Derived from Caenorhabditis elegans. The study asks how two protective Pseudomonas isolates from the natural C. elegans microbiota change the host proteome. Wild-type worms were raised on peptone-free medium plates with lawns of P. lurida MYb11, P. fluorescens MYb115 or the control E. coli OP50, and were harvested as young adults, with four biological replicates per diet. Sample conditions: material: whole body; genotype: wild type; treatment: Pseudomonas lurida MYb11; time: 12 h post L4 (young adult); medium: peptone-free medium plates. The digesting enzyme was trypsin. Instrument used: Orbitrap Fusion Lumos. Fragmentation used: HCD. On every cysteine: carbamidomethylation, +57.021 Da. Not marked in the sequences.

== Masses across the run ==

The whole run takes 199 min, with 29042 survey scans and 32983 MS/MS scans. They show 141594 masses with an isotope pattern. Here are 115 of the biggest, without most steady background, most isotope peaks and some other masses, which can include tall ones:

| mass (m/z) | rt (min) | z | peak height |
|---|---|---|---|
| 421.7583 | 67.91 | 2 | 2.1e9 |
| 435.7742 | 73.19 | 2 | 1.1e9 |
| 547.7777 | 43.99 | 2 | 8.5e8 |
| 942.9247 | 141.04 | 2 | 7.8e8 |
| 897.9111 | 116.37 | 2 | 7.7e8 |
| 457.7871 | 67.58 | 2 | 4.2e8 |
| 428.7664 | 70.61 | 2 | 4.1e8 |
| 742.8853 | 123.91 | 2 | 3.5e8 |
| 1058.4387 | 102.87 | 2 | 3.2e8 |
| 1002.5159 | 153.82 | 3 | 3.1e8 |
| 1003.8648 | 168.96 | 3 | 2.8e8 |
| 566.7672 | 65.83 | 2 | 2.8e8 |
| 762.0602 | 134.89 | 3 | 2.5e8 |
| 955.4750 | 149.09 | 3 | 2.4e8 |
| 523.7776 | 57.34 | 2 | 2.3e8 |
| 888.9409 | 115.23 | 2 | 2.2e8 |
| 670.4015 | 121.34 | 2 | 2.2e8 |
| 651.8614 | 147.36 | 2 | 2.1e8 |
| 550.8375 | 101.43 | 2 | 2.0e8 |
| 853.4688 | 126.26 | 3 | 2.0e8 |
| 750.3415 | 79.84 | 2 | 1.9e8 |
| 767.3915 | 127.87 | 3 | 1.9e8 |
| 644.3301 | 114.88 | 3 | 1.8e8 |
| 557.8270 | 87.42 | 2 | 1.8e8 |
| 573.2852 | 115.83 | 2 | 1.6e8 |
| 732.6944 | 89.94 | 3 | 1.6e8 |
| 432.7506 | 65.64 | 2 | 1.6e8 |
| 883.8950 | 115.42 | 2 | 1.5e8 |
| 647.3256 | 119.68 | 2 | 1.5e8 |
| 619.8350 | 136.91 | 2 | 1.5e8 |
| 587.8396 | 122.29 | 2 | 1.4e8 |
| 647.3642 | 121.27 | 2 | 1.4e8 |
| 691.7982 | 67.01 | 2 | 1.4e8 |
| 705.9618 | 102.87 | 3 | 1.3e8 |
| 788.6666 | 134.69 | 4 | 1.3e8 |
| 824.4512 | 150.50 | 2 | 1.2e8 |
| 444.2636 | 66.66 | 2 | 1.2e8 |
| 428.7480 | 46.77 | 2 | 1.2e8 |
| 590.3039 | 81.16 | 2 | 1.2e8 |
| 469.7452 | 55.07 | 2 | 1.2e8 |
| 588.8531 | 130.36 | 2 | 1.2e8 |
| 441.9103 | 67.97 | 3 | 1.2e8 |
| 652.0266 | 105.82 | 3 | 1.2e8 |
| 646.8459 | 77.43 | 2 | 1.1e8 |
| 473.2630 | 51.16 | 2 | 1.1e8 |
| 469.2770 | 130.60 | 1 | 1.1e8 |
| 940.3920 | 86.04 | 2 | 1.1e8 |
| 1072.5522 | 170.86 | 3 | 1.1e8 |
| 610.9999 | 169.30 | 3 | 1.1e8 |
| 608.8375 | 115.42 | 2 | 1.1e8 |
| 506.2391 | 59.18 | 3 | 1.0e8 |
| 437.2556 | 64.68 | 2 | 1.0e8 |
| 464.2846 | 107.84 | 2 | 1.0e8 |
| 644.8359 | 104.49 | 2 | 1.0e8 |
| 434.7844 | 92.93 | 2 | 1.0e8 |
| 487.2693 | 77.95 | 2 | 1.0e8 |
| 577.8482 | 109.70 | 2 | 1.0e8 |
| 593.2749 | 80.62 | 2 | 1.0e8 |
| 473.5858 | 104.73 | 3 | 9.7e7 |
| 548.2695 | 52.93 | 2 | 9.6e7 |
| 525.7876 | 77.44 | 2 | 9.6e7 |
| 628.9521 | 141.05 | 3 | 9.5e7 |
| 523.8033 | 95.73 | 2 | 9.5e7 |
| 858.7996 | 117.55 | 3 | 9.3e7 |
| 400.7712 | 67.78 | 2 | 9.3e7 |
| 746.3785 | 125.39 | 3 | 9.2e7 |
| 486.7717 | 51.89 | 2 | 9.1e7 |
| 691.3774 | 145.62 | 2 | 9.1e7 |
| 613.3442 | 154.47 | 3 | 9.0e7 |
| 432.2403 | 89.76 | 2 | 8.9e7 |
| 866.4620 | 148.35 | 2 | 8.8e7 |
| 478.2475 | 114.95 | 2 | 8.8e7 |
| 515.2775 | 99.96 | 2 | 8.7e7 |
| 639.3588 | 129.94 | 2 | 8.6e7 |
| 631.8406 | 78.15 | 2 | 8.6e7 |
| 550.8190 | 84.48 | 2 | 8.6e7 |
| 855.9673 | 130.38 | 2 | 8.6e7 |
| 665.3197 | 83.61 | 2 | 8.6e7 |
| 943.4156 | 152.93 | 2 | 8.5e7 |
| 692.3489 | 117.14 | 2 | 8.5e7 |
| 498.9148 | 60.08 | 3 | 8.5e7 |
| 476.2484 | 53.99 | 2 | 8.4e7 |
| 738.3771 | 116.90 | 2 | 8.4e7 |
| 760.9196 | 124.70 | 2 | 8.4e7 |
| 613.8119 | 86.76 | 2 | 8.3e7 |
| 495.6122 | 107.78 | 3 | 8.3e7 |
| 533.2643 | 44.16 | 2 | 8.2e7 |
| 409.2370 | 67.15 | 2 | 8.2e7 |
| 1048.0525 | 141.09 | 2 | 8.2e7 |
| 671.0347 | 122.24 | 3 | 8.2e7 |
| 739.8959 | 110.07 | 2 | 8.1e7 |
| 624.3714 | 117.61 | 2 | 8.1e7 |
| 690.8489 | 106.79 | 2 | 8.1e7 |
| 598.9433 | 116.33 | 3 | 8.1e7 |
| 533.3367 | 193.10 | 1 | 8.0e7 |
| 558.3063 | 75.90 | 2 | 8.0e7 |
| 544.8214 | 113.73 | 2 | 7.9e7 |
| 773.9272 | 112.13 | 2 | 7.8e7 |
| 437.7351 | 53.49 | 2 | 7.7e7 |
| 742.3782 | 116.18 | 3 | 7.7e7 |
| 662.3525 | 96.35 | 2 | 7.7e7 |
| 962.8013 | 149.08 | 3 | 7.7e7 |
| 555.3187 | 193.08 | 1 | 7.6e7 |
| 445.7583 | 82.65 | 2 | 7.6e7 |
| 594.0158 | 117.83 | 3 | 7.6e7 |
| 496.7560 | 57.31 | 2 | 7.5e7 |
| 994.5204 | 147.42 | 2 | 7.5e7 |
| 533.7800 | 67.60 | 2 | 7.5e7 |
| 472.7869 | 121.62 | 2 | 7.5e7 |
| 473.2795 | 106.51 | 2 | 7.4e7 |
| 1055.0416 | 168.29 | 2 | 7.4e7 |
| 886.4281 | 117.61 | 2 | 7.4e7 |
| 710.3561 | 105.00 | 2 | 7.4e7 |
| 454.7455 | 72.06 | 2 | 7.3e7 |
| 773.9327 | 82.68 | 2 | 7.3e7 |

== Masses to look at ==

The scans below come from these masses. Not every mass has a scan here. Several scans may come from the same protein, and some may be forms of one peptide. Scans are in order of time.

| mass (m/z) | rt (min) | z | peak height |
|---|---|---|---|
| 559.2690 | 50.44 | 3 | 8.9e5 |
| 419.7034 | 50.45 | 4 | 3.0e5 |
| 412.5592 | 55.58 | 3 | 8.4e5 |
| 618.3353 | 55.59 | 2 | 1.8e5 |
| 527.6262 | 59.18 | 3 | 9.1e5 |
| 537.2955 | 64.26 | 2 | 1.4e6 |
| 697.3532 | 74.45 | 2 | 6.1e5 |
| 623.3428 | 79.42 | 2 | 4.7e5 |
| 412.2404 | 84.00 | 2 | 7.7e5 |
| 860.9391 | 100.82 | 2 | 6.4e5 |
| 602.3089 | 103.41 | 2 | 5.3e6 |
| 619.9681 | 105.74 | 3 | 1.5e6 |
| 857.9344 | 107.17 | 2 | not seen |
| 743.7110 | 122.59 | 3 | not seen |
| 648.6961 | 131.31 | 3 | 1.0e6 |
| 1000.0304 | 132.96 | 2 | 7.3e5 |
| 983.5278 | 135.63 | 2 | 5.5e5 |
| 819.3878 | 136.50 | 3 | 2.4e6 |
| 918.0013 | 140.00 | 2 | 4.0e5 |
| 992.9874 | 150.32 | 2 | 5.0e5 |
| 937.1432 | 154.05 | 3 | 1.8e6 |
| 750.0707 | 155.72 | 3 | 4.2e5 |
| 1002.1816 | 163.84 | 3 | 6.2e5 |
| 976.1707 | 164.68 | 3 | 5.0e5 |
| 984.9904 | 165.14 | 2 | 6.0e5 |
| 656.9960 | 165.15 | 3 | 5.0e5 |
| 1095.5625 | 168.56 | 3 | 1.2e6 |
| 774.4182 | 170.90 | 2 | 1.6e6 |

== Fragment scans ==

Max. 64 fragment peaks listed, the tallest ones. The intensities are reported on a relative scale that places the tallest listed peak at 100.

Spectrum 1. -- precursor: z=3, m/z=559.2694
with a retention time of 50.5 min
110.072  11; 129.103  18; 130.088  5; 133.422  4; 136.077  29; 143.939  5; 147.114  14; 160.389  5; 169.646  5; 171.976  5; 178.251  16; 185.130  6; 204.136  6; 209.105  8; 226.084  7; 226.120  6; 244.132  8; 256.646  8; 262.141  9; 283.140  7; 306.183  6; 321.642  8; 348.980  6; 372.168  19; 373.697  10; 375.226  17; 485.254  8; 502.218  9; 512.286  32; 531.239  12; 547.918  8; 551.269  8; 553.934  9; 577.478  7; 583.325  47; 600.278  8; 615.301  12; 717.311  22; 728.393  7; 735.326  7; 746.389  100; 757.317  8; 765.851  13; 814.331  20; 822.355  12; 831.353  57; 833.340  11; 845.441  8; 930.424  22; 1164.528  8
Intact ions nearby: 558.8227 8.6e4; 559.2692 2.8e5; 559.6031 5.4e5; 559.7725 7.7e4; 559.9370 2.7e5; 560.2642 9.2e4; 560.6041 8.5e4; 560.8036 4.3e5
First choice: KDEETGGNVYAHLDK
Match confidence: near certain, 99%
Protein: Probable coatomer subunit gamma (copg-1, Q22498)
Matched peaks: {"immonium H": 110.072, "y1-H2O": 129.103, "y1-NH3": 130.088, "immonium Y": 136.077, "y1": 147.114, "internal-AH": 209.105, "b2-H2O": 226.120, "b2": 244.132, "y4(2+)": 256.646, "y2": 262.141, "b6-H2O(2+)": 321.642, "internal-YAH": 372.168, "y6(2+)": 373.697, "y3": 375.226, "internal-YAHL": 485.254, "b4": 502.218, "y4": 512.286, "y5": 583.325, "b7": 717.311, "y6": 746.389, "y14-NH3(2+)": 765.851, "b8-NH3": 814.331, "b8": 831.353, "b9": 930.424, "b11": 1164.528}

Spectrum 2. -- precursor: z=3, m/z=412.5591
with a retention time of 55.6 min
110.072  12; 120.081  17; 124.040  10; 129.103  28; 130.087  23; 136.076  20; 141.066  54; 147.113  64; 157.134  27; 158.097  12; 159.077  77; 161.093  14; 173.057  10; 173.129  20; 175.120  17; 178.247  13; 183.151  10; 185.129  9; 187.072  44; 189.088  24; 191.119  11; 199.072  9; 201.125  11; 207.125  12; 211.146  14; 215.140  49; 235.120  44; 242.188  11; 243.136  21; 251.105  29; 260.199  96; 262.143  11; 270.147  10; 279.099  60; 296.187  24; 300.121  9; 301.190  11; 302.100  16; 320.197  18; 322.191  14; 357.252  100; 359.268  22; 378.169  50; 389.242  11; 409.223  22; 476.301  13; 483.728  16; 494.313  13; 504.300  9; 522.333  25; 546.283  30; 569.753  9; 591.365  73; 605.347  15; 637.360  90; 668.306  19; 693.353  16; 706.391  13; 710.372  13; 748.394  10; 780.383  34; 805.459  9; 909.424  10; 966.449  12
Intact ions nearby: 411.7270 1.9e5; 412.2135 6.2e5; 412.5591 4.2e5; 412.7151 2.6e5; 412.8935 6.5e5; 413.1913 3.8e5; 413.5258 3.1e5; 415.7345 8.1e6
First choice: IESTVDPHPLK
Match confidence: near certain, 99%
Protein: Pre-rRNA-processing protein TSR1 homolog (tag-151, Q19329)
Matched peaks: {"immonium H": 110.072, "y1-H2O": 129.103, "y1-NH3": 130.087, "y1": 147.113, "a2": 215.140, "y2-H2O": 242.188, "b2": 243.136, "y2": 260.199, "y5(2+)": 296.187, "y3": 357.252, "y4-H2O": 476.301, "y4": 494.313, "y5": 591.365, "y6": 706.391, "y7": 805.459}

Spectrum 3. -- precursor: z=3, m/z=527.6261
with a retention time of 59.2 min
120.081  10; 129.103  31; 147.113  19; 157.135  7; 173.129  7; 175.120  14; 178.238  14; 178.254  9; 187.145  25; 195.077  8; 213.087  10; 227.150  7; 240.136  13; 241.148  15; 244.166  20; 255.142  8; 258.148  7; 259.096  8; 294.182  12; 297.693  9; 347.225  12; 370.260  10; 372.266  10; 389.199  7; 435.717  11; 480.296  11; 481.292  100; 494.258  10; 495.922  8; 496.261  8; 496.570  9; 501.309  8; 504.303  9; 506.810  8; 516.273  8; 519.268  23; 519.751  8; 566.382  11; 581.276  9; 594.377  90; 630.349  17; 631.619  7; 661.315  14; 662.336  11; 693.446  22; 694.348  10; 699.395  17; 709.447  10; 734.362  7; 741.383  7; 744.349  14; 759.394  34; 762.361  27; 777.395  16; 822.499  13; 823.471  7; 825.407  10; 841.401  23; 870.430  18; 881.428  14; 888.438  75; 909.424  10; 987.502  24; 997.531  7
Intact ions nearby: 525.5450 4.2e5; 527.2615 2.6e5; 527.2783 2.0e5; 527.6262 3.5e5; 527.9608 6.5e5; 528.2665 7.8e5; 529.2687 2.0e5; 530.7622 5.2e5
First choice: RVPQLVEEEEKPK
Match confidence: near certain, 99%
Protein: Probable coatomer subunit gamma (copg-1, Q22498)
Matched peaks: {"b2-NH3(2+)": 120.081, "y1-H2O": 129.103, "y1": 147.113, "internal-EK-H2O": 240.136, "b4(2+)": 241.148, "y2": 244.166, "internal-EK": 258.148, "internal-EE": 259.096, "b5(2+)": 297.693, "b6(2+)": 347.225, "y3": 372.266, "y7-H2O(2+)": 435.717, "b4": 481.292, "y8(2+)": 494.258, "y4": 501.309, "a5": 566.382, "b5": 594.377, "y5": 630.349, "b6": 693.446, "y6-H2O": 741.383, "y6": 759.394, "b7": 822.499, "y7-H2O": 870.430, "y7": 888.438, "y8": 987.502}

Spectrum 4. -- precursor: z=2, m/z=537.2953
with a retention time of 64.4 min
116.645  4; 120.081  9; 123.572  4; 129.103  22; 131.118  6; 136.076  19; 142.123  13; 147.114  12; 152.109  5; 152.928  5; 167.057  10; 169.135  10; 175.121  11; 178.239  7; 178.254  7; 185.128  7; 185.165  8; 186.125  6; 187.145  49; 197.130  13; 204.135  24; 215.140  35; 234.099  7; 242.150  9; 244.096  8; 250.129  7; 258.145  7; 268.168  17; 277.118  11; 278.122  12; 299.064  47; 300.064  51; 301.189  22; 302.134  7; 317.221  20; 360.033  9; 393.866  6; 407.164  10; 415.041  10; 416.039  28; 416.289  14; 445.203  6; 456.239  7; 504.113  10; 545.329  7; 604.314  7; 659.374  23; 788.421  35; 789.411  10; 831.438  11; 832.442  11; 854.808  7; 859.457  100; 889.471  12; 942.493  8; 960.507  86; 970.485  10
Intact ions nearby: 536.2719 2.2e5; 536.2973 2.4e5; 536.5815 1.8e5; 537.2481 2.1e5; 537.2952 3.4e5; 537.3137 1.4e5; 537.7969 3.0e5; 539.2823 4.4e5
First choice: ITAENEVLGK
Match confidence: near certain, 99%
Protein: Piwi domain-containing protein (ppw-2, Q9N585)
Matched peaks: {"y1-H2O": 129.103, "y1": 147.114, "y2-H2O": 186.125, "a2": 187.145, "b2-H2O": 197.130, "y2": 204.135, "b2": 215.140, "internal-EN": 244.096, "b3-H2O": 268.168, "internal-TAE": 302.134, "y3": 317.221, "y4": 416.289, "y5": 545.329, "y6": 659.374, "y7": 788.421, "y8": 859.457, "y9-H2O": 942.493, "y9": 960.507}

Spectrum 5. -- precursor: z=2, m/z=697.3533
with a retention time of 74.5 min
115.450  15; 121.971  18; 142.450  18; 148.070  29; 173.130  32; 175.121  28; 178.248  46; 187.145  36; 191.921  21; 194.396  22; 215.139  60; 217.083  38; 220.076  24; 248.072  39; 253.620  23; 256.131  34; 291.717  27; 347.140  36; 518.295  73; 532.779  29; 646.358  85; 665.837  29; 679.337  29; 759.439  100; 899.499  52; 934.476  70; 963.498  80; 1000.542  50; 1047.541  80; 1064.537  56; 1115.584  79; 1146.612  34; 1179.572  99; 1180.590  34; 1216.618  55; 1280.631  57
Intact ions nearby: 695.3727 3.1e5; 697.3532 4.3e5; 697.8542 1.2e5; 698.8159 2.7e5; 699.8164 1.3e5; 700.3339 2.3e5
First choice: ITDTGM[Oxidation]LQTIER
Match confidence: near certain, 99%
Protein: Probable coatomer subunit gamma (copg-1, Q22498)
Matched peaks: {"y1": 175.121, "a2": 187.145, "b2": 215.139, "internal-TD": 217.083, "y4": 518.295, "y9(2+)": 532.779, "y5": 646.358, "y6": 759.439, "y8-CH4SO": 899.499, "y8": 963.498, "y9-CH4SO": 1000.542, "y9": 1064.537, "y10": 1179.572, "y11-CH4SO": 1216.618, "y11": 1280.631}

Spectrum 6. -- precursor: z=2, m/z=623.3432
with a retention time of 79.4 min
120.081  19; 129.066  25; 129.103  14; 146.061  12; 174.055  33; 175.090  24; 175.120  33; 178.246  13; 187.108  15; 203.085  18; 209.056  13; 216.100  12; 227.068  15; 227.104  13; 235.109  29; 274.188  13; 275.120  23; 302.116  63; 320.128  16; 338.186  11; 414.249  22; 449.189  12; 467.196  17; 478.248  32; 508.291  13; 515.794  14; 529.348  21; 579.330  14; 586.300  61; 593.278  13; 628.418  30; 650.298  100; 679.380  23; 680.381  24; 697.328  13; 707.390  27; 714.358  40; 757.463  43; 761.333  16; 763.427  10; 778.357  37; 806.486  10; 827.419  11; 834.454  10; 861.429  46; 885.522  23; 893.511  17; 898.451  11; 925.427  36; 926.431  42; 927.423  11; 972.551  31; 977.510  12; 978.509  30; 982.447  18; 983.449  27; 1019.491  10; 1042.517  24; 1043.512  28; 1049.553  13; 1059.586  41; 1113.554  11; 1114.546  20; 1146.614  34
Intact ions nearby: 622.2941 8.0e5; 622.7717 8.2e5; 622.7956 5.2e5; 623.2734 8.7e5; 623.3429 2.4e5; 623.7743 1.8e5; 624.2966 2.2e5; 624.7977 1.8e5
First choice: VSSSQEVQLLR
Match confidence: near certain, 99%
Protein: asparaginase (C27A7.5, Q9U3P0)
Matched peaks: {"y1": 175.120, "b2": 187.108, "y4": 529.348, "y5": 628.418, "y6": 757.463, "y7": 885.522, "y8": 972.551, "y9": 1059.586, "y10": 1146.614}

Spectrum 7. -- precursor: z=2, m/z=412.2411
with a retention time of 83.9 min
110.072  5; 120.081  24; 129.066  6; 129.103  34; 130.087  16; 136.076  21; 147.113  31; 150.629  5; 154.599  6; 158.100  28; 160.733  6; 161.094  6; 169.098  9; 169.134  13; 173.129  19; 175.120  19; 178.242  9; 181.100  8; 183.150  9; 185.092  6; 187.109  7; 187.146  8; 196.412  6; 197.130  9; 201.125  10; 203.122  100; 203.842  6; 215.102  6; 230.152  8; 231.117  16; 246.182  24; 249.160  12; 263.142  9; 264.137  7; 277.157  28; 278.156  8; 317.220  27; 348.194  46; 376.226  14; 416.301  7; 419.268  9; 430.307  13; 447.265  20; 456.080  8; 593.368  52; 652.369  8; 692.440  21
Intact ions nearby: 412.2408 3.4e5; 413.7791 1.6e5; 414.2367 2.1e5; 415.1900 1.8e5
First choice: MVYLAVK
Match confidence: near certain, 99%
Protein: Probable coatomer subunit gamma (copg-1, Q22498)
Matched peaks: {"y1-H2O": 129.103, "y1-NH3": 130.087, "immonium Y": 136.076, "y1": 147.113, "a2": 203.122, "b2": 231.117, "y2": 246.182, "internal-YL-CO": 249.160, "internal-VY": 263.142, "internal-YL": 277.157, "y3": 317.220, "internal-YLA": 348.194, "internal-VYL": 376.226, "y4": 430.307, "internal-VYLA": 447.265, "y5": 593.368, "y6": 692.440}

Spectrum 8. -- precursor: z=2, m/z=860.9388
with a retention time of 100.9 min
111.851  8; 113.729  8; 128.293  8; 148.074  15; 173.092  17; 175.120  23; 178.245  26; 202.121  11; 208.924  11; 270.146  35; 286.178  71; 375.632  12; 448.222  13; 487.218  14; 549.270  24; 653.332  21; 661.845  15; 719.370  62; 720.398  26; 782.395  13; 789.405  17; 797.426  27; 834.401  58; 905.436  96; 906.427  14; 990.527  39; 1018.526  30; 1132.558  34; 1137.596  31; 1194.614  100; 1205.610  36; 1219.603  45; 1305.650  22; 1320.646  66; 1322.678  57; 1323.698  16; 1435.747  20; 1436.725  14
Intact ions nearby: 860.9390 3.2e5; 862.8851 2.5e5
First choice: LSSITSNLAN[Deamidated]GITGSER
Match confidence: near certain, 99%
Protein: Piwi domain-containing protein (ppw-2, Q9N585)
Matched peaks: {"y1": 175.120, "b3-H2O": 270.146, "y4": 448.222, "y5": 549.270, "y7": 719.370, "y8": 834.401, "y9": 905.436, "y10": 1018.526, "y11": 1132.558, "y12": 1219.603, "y13": 1320.646}

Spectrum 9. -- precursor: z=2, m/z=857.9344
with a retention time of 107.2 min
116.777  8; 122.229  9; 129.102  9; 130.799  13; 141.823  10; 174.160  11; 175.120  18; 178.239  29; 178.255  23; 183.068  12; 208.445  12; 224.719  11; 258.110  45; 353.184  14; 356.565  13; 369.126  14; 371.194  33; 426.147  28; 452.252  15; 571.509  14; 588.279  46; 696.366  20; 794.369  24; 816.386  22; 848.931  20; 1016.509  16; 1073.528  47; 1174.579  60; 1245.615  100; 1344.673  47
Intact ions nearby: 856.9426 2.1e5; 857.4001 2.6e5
First choice: QELVATGSILDSNPDR
Match confidence: near certain, 99%
Protein: Pre-rRNA-processing protein TSR1 homolog (tag-151, Q19329)
Matched peaks: {"y1": 175.120, "b2": 258.110, "b3-H2O": 353.184, "b3": 371.194, "b4-H2O": 452.252, "y5": 588.279, "y7": 816.386, "p-H2O(2+)": 848.931, "y9": 1016.509, "y10": 1073.528, "y11": 1174.579, "y12": 1245.615, "y13": 1344.673}

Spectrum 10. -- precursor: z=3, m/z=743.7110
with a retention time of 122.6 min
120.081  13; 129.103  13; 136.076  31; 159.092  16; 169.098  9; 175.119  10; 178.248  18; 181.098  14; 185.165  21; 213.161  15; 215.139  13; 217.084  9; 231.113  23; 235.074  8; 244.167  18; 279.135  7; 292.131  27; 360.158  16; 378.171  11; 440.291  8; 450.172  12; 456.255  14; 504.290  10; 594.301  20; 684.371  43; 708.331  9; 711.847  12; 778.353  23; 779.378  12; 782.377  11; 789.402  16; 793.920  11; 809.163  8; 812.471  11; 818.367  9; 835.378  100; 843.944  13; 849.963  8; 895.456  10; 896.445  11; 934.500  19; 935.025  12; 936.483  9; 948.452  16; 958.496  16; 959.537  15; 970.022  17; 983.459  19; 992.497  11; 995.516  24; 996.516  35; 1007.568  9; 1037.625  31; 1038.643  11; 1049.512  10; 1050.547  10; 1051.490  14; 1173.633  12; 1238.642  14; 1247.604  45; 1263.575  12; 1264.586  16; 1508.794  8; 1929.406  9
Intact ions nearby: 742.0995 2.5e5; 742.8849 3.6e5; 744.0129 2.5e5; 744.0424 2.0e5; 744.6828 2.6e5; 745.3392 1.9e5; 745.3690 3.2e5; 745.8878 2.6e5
First choice: unidentified

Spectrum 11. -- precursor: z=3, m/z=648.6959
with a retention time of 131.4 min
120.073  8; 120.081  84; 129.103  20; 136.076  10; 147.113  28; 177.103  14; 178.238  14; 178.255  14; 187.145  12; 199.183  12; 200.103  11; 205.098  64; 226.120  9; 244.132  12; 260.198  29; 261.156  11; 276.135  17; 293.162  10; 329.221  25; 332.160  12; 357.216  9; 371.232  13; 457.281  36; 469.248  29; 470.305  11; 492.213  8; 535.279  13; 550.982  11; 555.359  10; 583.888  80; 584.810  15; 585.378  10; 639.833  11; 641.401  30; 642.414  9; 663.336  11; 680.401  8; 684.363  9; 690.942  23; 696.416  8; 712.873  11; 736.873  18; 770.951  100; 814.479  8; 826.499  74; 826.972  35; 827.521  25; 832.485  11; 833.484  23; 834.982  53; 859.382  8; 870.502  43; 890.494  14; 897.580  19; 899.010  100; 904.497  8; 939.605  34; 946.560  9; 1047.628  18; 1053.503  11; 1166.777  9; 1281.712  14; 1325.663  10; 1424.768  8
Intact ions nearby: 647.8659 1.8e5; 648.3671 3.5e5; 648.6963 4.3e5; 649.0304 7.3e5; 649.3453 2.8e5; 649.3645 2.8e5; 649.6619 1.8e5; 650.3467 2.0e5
First choice: FGAQCVDLRPSIQVLLK
Match confidence: near certain, 99%
Protein: Probable coatomer subunit gamma (copg-1, Q22498)
Matched peaks: {"immonium F": 120.081, "y1-H2O": 129.103, "y1": 147.113, "a2": 177.103, "y3(2+)": 187.145, "internal-AQ": 200.103, "b2": 205.098, "y2": 260.198, "b3": 276.135, "y10(2+)": 583.888, "y11(2+)": 641.401, "y12(2+)": 690.942, "b13(2+)": 736.873, "y13(2+)": 770.951, "y14(2+)": 834.982, "y15(2+)": 870.502, "b16-H2O(2+)": 890.494, "y8": 897.580, "y16(2+)": 899.010, "y10": 1166.777}

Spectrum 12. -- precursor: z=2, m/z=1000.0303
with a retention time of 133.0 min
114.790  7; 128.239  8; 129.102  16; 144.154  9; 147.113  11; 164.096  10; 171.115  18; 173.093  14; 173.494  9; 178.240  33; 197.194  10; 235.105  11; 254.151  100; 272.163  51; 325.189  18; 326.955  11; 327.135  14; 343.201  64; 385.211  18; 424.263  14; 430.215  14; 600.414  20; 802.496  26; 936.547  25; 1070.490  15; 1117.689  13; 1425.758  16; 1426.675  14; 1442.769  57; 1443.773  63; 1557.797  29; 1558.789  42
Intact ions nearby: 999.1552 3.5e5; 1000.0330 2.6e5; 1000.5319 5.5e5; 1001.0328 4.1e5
First choice: ATVAVDPNDNSIAMNIIIK
Match confidence: very likely, 90%
Protein: Probable coatomer subunit gamma (copg-1, Q22498)
Matched peaks: {"y1-H2O": 129.102, "y1": 147.113, "internal-VA": 171.115, "b2": 173.093, "b3-H2O": 254.151, "b3": 272.163, "b4-H2O": 325.189, "b4": 343.201, "internal-VAVD": 385.211, "b5-H2O": 424.263, "internal-IAMN": 430.215, "y5": 600.414, "y7": 802.496, "y13-NH3": 1425.758, "y13": 1442.769, "y13+i": 1443.773, "y14": 1557.797, "y14+i": 1558.789}

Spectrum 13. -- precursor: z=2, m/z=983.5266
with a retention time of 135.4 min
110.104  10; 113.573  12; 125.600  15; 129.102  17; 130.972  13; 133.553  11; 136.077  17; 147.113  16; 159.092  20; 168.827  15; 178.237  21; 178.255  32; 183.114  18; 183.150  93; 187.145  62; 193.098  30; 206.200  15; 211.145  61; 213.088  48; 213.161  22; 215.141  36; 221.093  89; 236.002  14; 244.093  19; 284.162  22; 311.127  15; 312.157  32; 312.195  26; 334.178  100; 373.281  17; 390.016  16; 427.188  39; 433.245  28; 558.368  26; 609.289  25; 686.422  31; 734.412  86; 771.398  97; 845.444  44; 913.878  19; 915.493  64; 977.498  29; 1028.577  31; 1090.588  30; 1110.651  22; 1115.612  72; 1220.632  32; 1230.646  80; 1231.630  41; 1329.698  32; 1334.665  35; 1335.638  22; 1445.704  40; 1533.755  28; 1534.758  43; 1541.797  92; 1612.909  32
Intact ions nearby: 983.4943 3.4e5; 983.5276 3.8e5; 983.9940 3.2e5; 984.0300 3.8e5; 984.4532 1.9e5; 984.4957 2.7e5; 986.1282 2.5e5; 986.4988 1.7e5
First choice: TIPLPDVDSINDQGQLLK
Match confidence: near certain, 99%
Protein: Troponin I 3 (tni-3, Q9XUN9)
Matched peaks: {"y1-H2O": 129.102, "y1": 147.113, "a2": 187.145, "b2": 215.141, "internal-PDV": 312.157, "b3": 312.195, "y3": 373.281, "internal-PDVD": 427.188, "y5": 558.368, "y6": 686.422, "y14(2+)": 771.398, "y8": 915.493, "y9": 1028.577, "y10": 1115.612, "y11": 1230.646, "y12": 1329.698, "y14": 1541.797}
Probable second peptide in the scan: GYLVAQDELDQPLETFK (2+, m/z 983.49): b2 221.093, b3 334.178, b4 433.245, y6 734.412, y8 977.498, y9 1090.588, y13 1533.755

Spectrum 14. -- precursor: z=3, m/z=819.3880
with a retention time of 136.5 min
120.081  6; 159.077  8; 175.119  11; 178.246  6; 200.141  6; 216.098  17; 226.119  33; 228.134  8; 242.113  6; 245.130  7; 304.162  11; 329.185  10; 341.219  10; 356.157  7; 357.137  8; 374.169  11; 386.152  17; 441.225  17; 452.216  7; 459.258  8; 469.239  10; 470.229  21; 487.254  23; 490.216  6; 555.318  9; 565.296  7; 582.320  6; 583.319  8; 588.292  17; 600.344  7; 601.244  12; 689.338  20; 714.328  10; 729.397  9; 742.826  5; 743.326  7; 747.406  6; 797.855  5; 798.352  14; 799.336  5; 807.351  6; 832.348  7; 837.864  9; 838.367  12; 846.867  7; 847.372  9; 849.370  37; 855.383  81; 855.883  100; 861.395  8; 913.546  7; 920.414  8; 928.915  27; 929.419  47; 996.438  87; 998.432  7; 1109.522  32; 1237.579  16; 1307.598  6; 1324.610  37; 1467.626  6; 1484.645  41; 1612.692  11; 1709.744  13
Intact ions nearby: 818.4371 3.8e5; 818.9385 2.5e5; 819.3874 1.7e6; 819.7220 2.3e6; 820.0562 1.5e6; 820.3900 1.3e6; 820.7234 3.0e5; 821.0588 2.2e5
First choice: TGTNLLFPQCSQIFCTFHER
Match confidence: near certain, 99%
Protein: DUF19 domain-containing protein (nspg-14, Q95Y29)
Matched peaks: {"immonium F": 120.081, "b2": 159.077, "y1": 175.119, "internal-NL-CO": 200.141, "internal-TN": 216.098, "internal-PQ": 226.119, "internal-NL": 228.134, "b3-H2O": 242.113, "internal-FP": 245.130, "y2": 304.162, "internal-TNL": 329.185, "internal-NLL": 341.219, "b4-H2O": 356.157, "b4-NH3": 357.137, "b4": 374.169, "internal-PQC": 386.152, "y3": 441.225, "a5": 459.258, "b5-H2O": 469.239, "b5-NH3": 470.229, "b5": 487.254, "y7-NH3(2+)": 490.216, "b6-H2O": 582.320, "y4": 588.292, "b6": 600.344, "internal-PQCSQ": 601.244, "y5": 689.338, "internal-PQCSQI": 714.328, "b7-H2O": 729.397, "y11(2+)": 742.826, "y11(2+)+i": 743.326, "b7": 747.406, "y12-H2O(2+)": 797.855, "y12-NH3(2+)": 798.352, "y6-NH3": 832.348, "y13-NH3(2+)": 846.867, "y13-NH3(2+)+i": 847.372, "y6": 849.370, "y13(2+)": 855.383, "y13(2+)+i": 855.883, "y14-NH3(2+)": 920.414, "y14(2+)": 928.915, "y14(2+)+i": 929.419, "y7": 996.438, "y8": 1109.522, "y9": 1237.579, "y10-NH3": 1307.598, "y10": 1324.610, "y11-NH3": 1467.626, "y11": 1484.645, "y12": 1612.692, "y13": 1709.744}

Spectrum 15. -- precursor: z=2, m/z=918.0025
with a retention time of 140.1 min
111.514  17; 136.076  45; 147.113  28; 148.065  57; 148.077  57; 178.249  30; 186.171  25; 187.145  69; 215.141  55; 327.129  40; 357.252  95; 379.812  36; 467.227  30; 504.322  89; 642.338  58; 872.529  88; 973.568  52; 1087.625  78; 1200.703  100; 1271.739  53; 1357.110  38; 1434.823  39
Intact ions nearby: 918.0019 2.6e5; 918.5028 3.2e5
First choice: TIGEYAINTPTGIFPIK
Match confidence: near certain, 99%
Protein: Flocculation protein FLO11 (CELE_ZK84.1, Q23635)
Matched peaks: {"immonium Y": 136.076, "y1": 147.113, "a2": 187.145, "b2": 215.141, "y3": 357.252, "y4": 504.322, "y8": 872.529, "y9": 973.568, "y10": 1087.625, "y11": 1200.703, "y12": 1271.739, "y13": 1434.823}

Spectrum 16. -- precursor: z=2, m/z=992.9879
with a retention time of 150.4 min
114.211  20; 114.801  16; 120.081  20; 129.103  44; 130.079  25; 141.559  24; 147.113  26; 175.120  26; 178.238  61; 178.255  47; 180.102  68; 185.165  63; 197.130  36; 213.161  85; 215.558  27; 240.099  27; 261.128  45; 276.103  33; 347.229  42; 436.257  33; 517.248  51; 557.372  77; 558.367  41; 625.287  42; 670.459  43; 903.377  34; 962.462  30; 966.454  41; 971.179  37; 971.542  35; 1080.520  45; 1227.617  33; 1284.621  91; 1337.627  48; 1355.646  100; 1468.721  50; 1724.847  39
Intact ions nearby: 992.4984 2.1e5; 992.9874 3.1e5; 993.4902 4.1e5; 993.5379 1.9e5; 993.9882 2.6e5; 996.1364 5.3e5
First choice: LM[Oxidation]QQIAGFVNEISDEFK
Match confidence: very likely, 90%
Protein: Probable coatomer subunit gamma (copg-1, Q22498)
Matched peaks: {"immonium F": 120.081, "y1-H2O": 129.103, "y1": 147.113, "b2-CH4SO": 197.130, "b2": 261.128, "b4": 517.248, "y5": 625.287, "y9": 1080.520, "y11": 1284.621, "y12-H2O": 1337.627, "y12": 1355.646, "y13": 1468.721, "y15": 1724.847}

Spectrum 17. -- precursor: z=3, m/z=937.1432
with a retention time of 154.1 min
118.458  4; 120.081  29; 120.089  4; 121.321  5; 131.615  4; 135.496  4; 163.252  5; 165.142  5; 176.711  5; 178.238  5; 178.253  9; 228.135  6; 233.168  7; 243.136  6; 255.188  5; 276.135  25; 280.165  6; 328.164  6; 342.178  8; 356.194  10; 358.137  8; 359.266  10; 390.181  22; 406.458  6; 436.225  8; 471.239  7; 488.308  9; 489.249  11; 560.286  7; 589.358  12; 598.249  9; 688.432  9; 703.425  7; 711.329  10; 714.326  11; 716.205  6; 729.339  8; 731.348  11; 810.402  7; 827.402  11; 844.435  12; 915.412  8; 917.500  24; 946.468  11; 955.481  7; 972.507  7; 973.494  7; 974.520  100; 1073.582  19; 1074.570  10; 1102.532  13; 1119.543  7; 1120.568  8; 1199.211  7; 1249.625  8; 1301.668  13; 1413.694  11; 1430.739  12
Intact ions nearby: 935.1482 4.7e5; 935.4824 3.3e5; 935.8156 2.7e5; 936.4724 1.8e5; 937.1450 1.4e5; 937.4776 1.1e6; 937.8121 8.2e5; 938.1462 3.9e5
First choice: FQNVQNIQFFIENNVGGGDVTELVK
Match confidence: near certain, 99%
Protein: Thioredoxin-like protein (txl-1, G5EES9)
Matched peaks: {"immonium F": 120.081, "internal-VQ": 228.135, "internal-IE": 243.136, "b2": 276.135, "internal-NNV": 328.164, "internal-QNV": 342.178, "internal-QNI": 356.194, "internal-ENN": 358.137, "y3": 359.266, "b3": 390.181, "b4-H2O": 471.239, "y4": 488.308, "b4": 489.249, "y5": 589.358, "y6": 688.432, "b6-NH3": 714.326, "b6": 731.348, "b7-NH3": 827.402, "b7": 844.435, "y9": 917.500, "b8-NH3": 955.481, "b8": 972.507, "y10": 974.520, "y11": 1073.582, "b9-NH3": 1102.532, "b9": 1119.543, "y13": 1301.668, "y14-NH3": 1413.694, "y14": 1430.739}

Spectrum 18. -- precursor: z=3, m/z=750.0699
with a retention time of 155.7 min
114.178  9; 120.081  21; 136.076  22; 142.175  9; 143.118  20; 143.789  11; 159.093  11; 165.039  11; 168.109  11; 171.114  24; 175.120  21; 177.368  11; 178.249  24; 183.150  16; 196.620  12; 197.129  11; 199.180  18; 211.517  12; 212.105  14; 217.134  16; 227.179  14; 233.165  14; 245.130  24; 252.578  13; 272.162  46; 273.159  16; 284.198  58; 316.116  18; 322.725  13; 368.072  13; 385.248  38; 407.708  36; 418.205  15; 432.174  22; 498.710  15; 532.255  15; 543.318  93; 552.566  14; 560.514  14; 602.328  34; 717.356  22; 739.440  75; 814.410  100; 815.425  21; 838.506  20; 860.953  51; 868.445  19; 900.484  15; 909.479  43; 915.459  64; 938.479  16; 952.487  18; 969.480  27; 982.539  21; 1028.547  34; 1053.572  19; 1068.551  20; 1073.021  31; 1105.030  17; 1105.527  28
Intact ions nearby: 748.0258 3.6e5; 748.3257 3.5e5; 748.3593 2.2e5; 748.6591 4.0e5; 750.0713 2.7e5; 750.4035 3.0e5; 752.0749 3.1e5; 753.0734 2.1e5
First choice: GILFPPPGDVNLLTPDAIENR
Match confidence: near certain, 99%
Protein: Piwi domain-containing protein (ppw-2, Q9N585)
Matched peaks: {"immonium F": 120.081, "a2": 143.118, "b2": 171.114, "y1": 175.120, "b3": 284.198, "y7(2+)": 407.708, "y3": 418.205, "y5": 602.328, "y6": 717.356, "y7": 814.410, "y16(2+)": 860.953, "y17(2+)": 909.479, "y8": 915.459, "y9": 1028.547}

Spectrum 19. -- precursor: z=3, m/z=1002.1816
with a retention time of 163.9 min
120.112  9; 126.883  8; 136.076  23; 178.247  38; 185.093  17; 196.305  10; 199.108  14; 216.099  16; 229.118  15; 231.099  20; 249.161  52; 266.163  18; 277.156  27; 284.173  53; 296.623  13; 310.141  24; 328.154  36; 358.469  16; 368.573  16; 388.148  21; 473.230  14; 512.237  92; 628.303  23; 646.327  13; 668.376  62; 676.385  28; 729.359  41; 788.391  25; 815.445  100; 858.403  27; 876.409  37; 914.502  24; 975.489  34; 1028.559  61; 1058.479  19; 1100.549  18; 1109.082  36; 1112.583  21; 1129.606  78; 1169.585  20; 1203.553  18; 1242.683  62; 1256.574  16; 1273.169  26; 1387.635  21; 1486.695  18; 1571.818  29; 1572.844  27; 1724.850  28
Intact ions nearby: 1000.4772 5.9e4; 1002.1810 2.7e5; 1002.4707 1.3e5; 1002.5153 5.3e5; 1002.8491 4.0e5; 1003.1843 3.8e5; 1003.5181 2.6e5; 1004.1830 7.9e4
First choice: IYPSPTEPGTFGSVTEVLTNVFGVEVHK
Match confidence: very likely, 90%
Protein: Piwi domain-containing protein (ppw-2, Q9N585)
Matched peaks: {"immonium Y": 136.076, "internal-PS": 185.093, "internal-PT": 199.108, "internal-TN": 216.099, "internal-EV": 229.118, "internal-TE": 231.099, "a2": 249.161, "y2-H2O": 266.163, "b2": 277.156, "y2": 284.173, "internal-PTE-H2O": 310.141, "internal-PTE": 328.154, "internal-PSPTE": 512.237, "y6": 668.376, "b7": 788.391, "y7": 815.445, "y8": 914.502, "y9": 1028.559, "y21(2+)": 1109.082, "y10-NH3": 1112.583, "y10": 1129.606, "y11": 1242.683}

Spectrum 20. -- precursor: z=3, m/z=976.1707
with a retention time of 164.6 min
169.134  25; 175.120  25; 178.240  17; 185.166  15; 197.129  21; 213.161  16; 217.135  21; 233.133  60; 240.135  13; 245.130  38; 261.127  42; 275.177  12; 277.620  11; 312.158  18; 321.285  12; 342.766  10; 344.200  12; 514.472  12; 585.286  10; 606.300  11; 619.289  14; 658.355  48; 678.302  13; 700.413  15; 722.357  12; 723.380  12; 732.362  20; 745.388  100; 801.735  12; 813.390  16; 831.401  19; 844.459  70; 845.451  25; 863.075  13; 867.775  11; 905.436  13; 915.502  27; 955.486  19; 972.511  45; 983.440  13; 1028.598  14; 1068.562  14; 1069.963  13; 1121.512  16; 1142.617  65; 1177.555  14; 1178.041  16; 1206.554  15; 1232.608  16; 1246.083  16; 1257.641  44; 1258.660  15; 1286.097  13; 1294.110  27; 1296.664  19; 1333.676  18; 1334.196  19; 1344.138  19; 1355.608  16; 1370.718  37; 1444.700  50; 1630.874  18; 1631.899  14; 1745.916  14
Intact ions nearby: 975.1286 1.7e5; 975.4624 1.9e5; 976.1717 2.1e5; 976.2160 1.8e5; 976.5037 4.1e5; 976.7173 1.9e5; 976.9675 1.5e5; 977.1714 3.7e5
First choice: M[Oxidation]LTEAAEGLIHNFILDGLQVSPSGLER
Match confidence: very likely, 90%
Protein: Probable coatomer subunit gamma (copg-1, Q22498)
Matched peaks: {"y1": 175.120, "b2-CH4SO": 197.129, "a2": 233.133, "b2": 261.127, "y6": 658.355, "b13(2+)": 722.357, "y7": 745.388, "y8": 844.459, "y9-NH3": 955.486, "y9": 972.511, "y10-NH3": 1068.562, "y11": 1142.617, "y12": 1257.641, "y25(2+)": 1333.676, "y13": 1370.718, "y15": 1630.874}

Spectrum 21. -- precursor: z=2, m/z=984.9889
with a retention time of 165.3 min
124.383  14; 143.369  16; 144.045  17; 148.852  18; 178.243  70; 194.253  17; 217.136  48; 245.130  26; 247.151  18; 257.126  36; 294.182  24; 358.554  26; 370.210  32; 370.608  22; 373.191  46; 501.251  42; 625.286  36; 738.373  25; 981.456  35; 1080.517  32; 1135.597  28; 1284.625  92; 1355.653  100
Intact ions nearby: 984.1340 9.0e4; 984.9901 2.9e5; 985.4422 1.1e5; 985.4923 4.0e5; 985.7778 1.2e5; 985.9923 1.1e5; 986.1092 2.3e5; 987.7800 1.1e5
Relative to scan 16, the neutral mass is about 16.00 Da lighter. Recurring here: that scan's y5, y9, y11 and y12. Moved by the same mass: scan 16's b2 to 245.130, b4 to 501.251.
First choice: LMQQIAGFVNEISDEFK
Match confidence: near certain, 99%
Protein: Probable coatomer subunit gamma (copg-1, Q22498)
Matched peaks: {"a2": 217.136, "b2": 245.130, "internal-QQ": 257.126, "y2": 294.182, "internal-QQI": 370.210, "b3": 373.191, "b4": 501.251, "y5": 625.286, "y6": 738.373, "y8": 981.456, "y9": 1080.517, "y11": 1284.625, "y12": 1355.653}

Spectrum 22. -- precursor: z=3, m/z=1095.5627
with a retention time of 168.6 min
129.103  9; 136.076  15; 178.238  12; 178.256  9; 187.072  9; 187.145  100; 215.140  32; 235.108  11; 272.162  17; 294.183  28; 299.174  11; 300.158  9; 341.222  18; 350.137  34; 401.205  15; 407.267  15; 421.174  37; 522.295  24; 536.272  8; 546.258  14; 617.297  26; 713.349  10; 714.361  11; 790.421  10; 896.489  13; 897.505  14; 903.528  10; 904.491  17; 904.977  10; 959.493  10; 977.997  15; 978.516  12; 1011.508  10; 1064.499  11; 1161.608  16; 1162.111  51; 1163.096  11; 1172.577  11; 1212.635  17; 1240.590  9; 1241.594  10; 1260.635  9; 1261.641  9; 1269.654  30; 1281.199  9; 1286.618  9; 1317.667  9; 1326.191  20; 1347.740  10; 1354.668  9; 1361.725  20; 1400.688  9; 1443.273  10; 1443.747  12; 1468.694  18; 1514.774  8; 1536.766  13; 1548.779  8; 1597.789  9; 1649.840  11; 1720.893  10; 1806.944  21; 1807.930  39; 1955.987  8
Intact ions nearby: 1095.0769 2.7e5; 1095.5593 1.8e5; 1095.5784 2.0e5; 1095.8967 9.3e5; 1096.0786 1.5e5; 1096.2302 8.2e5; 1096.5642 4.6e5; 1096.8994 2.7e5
First choice: TIGEYAINTPTGIFPIKDINDDNFLDIFK
Match confidence: very likely, 90%
Protein: Flocculation protein FLO11 (CELE_ZK84.1, Q23635)
Matched peaks: {"y1-H2O": 129.103, "immonium Y": 136.076, "a2": 187.145, "b2": 215.140, "b3": 272.162, "y2": 294.183, "internal-AIN": 299.174, "internal-IGE": 300.158, "internal-GEY": 350.137, "b4": 401.205, "y3": 407.267, "internal-GEYA": 421.174, "y4": 522.295, "b5-H2O": 546.258, "b6-H2O": 617.297, "y7": 896.489, "y8": 1011.508, "y20(2+)": 1161.608, "y10": 1240.590, "y10+i": 1241.594, "y22-NH3(2+)": 1260.635, "y12": 1468.694, "y15": 1806.944}

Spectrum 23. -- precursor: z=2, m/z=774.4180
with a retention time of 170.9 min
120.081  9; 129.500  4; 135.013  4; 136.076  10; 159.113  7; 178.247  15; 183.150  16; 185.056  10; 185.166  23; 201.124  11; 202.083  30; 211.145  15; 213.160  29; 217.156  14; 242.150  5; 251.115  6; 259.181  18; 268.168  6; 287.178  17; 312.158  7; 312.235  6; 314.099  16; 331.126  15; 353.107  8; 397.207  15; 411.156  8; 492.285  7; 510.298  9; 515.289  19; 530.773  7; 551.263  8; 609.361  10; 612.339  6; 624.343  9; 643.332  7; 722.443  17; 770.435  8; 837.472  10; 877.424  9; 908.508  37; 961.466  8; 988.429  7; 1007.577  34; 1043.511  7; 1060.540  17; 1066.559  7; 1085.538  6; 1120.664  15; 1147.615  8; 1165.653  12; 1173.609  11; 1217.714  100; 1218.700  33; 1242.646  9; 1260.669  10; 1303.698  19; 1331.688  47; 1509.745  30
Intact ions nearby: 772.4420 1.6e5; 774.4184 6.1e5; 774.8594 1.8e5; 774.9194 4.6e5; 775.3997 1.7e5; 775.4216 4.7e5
First choice: SNEPLVADLVISAVV plus a sodium ion in place of a proton (+21.982 Da), site not determined
Match confidence: very likely, 90%
Protein: Probable coatomer subunit gamma (copg-1, Q22498)
Matched peaks: {"internal-PL-CO": 183.150, "b2-NH3": 185.056, "internal-LV-CO": 185.166, "internal-IS": 201.124, "b2": 202.083, "internal-PL": 211.145, "internal-LV": 213.160, "y2": 217.156, "b3-NH3": 314.099, "b3": 331.126, "b4-NH3": 411.156, "y8": 837.472, "y9": 908.508, "b9": 961.466, "y10": 1007.577, "b10-NH3": 1043.511, "b10": 1060.540, "y11": 1120.664, "b11": 1173.609, "y12": 1217.714, "b12-H2O": 1242.646, "a13": 1303.698, "b13": 1331.688}

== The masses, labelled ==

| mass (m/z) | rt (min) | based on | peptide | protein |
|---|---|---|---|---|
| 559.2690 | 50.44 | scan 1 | KDEETGGNVYAHLDK | copg-1 |
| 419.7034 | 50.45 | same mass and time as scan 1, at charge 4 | KDEETGGNVYAHLDK | copg-1 |
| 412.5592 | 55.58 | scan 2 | IESTVDPHPLK | tag-151 |
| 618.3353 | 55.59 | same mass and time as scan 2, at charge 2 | IESTVDPHPLK | tag-151 |
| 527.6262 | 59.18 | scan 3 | RVPQLVEEEEKPK | copg-1 |
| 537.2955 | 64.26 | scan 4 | ITAENEVLGK | ppw-2 |
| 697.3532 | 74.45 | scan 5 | ITDTGM[Oxidation]LQTIER | copg-1 |
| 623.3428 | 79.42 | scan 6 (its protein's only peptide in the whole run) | VSSSQEVQLLR | C27A7.5 (rests on one peptide) |
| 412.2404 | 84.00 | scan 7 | MVYLAVK | copg-1 |
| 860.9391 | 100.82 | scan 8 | LSSITSNLAN[Deamidated]GITGSER | ppw-2 |
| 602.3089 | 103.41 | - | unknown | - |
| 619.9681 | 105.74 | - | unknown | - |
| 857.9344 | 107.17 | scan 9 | QELVATGSILDSNPDR | tag-151 |
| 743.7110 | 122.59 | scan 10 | unknown | - |
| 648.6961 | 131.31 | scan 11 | FGAQCVDLRPSIQVLLK | copg-1 |
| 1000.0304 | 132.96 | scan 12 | ATVAVDPNDNSIAMNIIIK | copg-1 |
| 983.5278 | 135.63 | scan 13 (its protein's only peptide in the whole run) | TIPLPDVDSINDQGQLLK | tni-3 (rests on one peptide) |
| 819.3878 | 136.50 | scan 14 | TGTNLLFPQCSQIFCTFHER | nspg-14 |
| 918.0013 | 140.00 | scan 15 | TIGEYAINTPTGIFPIK | Flocculation protein FLO11 (Q23635) |
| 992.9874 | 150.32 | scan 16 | LM[Oxidation]QQIAGFVNEISDEFK | copg-1 |
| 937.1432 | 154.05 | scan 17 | FQNVQNIQFFIENNVGGGDVTELVK | txl-1 |
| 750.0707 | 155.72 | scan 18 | GILFPPPGDVNLLTPDAIENR | ppw-2 |
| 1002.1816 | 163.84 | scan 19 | IYPSPTEPGTFGSVTEVLTNVFGVEVHK | ppw-2 |
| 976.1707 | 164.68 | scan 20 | M[Oxidation]LTEAAEGLIHNFILDGLQVSPSGLER | copg-1 |
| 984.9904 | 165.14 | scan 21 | LMQQIAGFVNEISDEFK | copg-1 |
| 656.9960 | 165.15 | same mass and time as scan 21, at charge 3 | LMQQIAGFVNEISDEFK | copg-1 |
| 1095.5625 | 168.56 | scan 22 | TIGEYAINTPTGIFPIKDINDDNFLDIFK | Flocculation protein FLO11 (Q23635) |
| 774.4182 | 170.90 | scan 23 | SNEPLVADLVISAVV plus a sodium ion in place of a proton (+21.982 Da), site not determined | copg-1 |

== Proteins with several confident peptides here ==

- Scans 1, 3, 5, 7, 11, 12, 16, 20, 21 and 23: 9 peptides of Probable coatomer subunit gamma (copg-1, Q22498). These scans cover residues 6-20, 83-89, 127-138, 355-371, 493-509, 529-555, 588-600 and 837-870 of its 870 residues.
- Scans 2 and 9: 2 peptides of Pre-rRNA-processing protein TSR1 homolog (tag-151, Q19329). These scans cover residues 301-311 and 651-666 of its 785 residues.
- Scans 4, 8, 18 and 19: 4 peptides of Piwi domain-containing protein (ppw-2, Q9N585). These scans cover residues 70-97, 334-350, 479-488 and 574-594 of its 975 residues.
- Scans 15 and 22: 2 peptides of Flocculation protein FLO11 (CELE_ZK84.1, Q23635). These scans cover residues 37-65 of its 801 residues.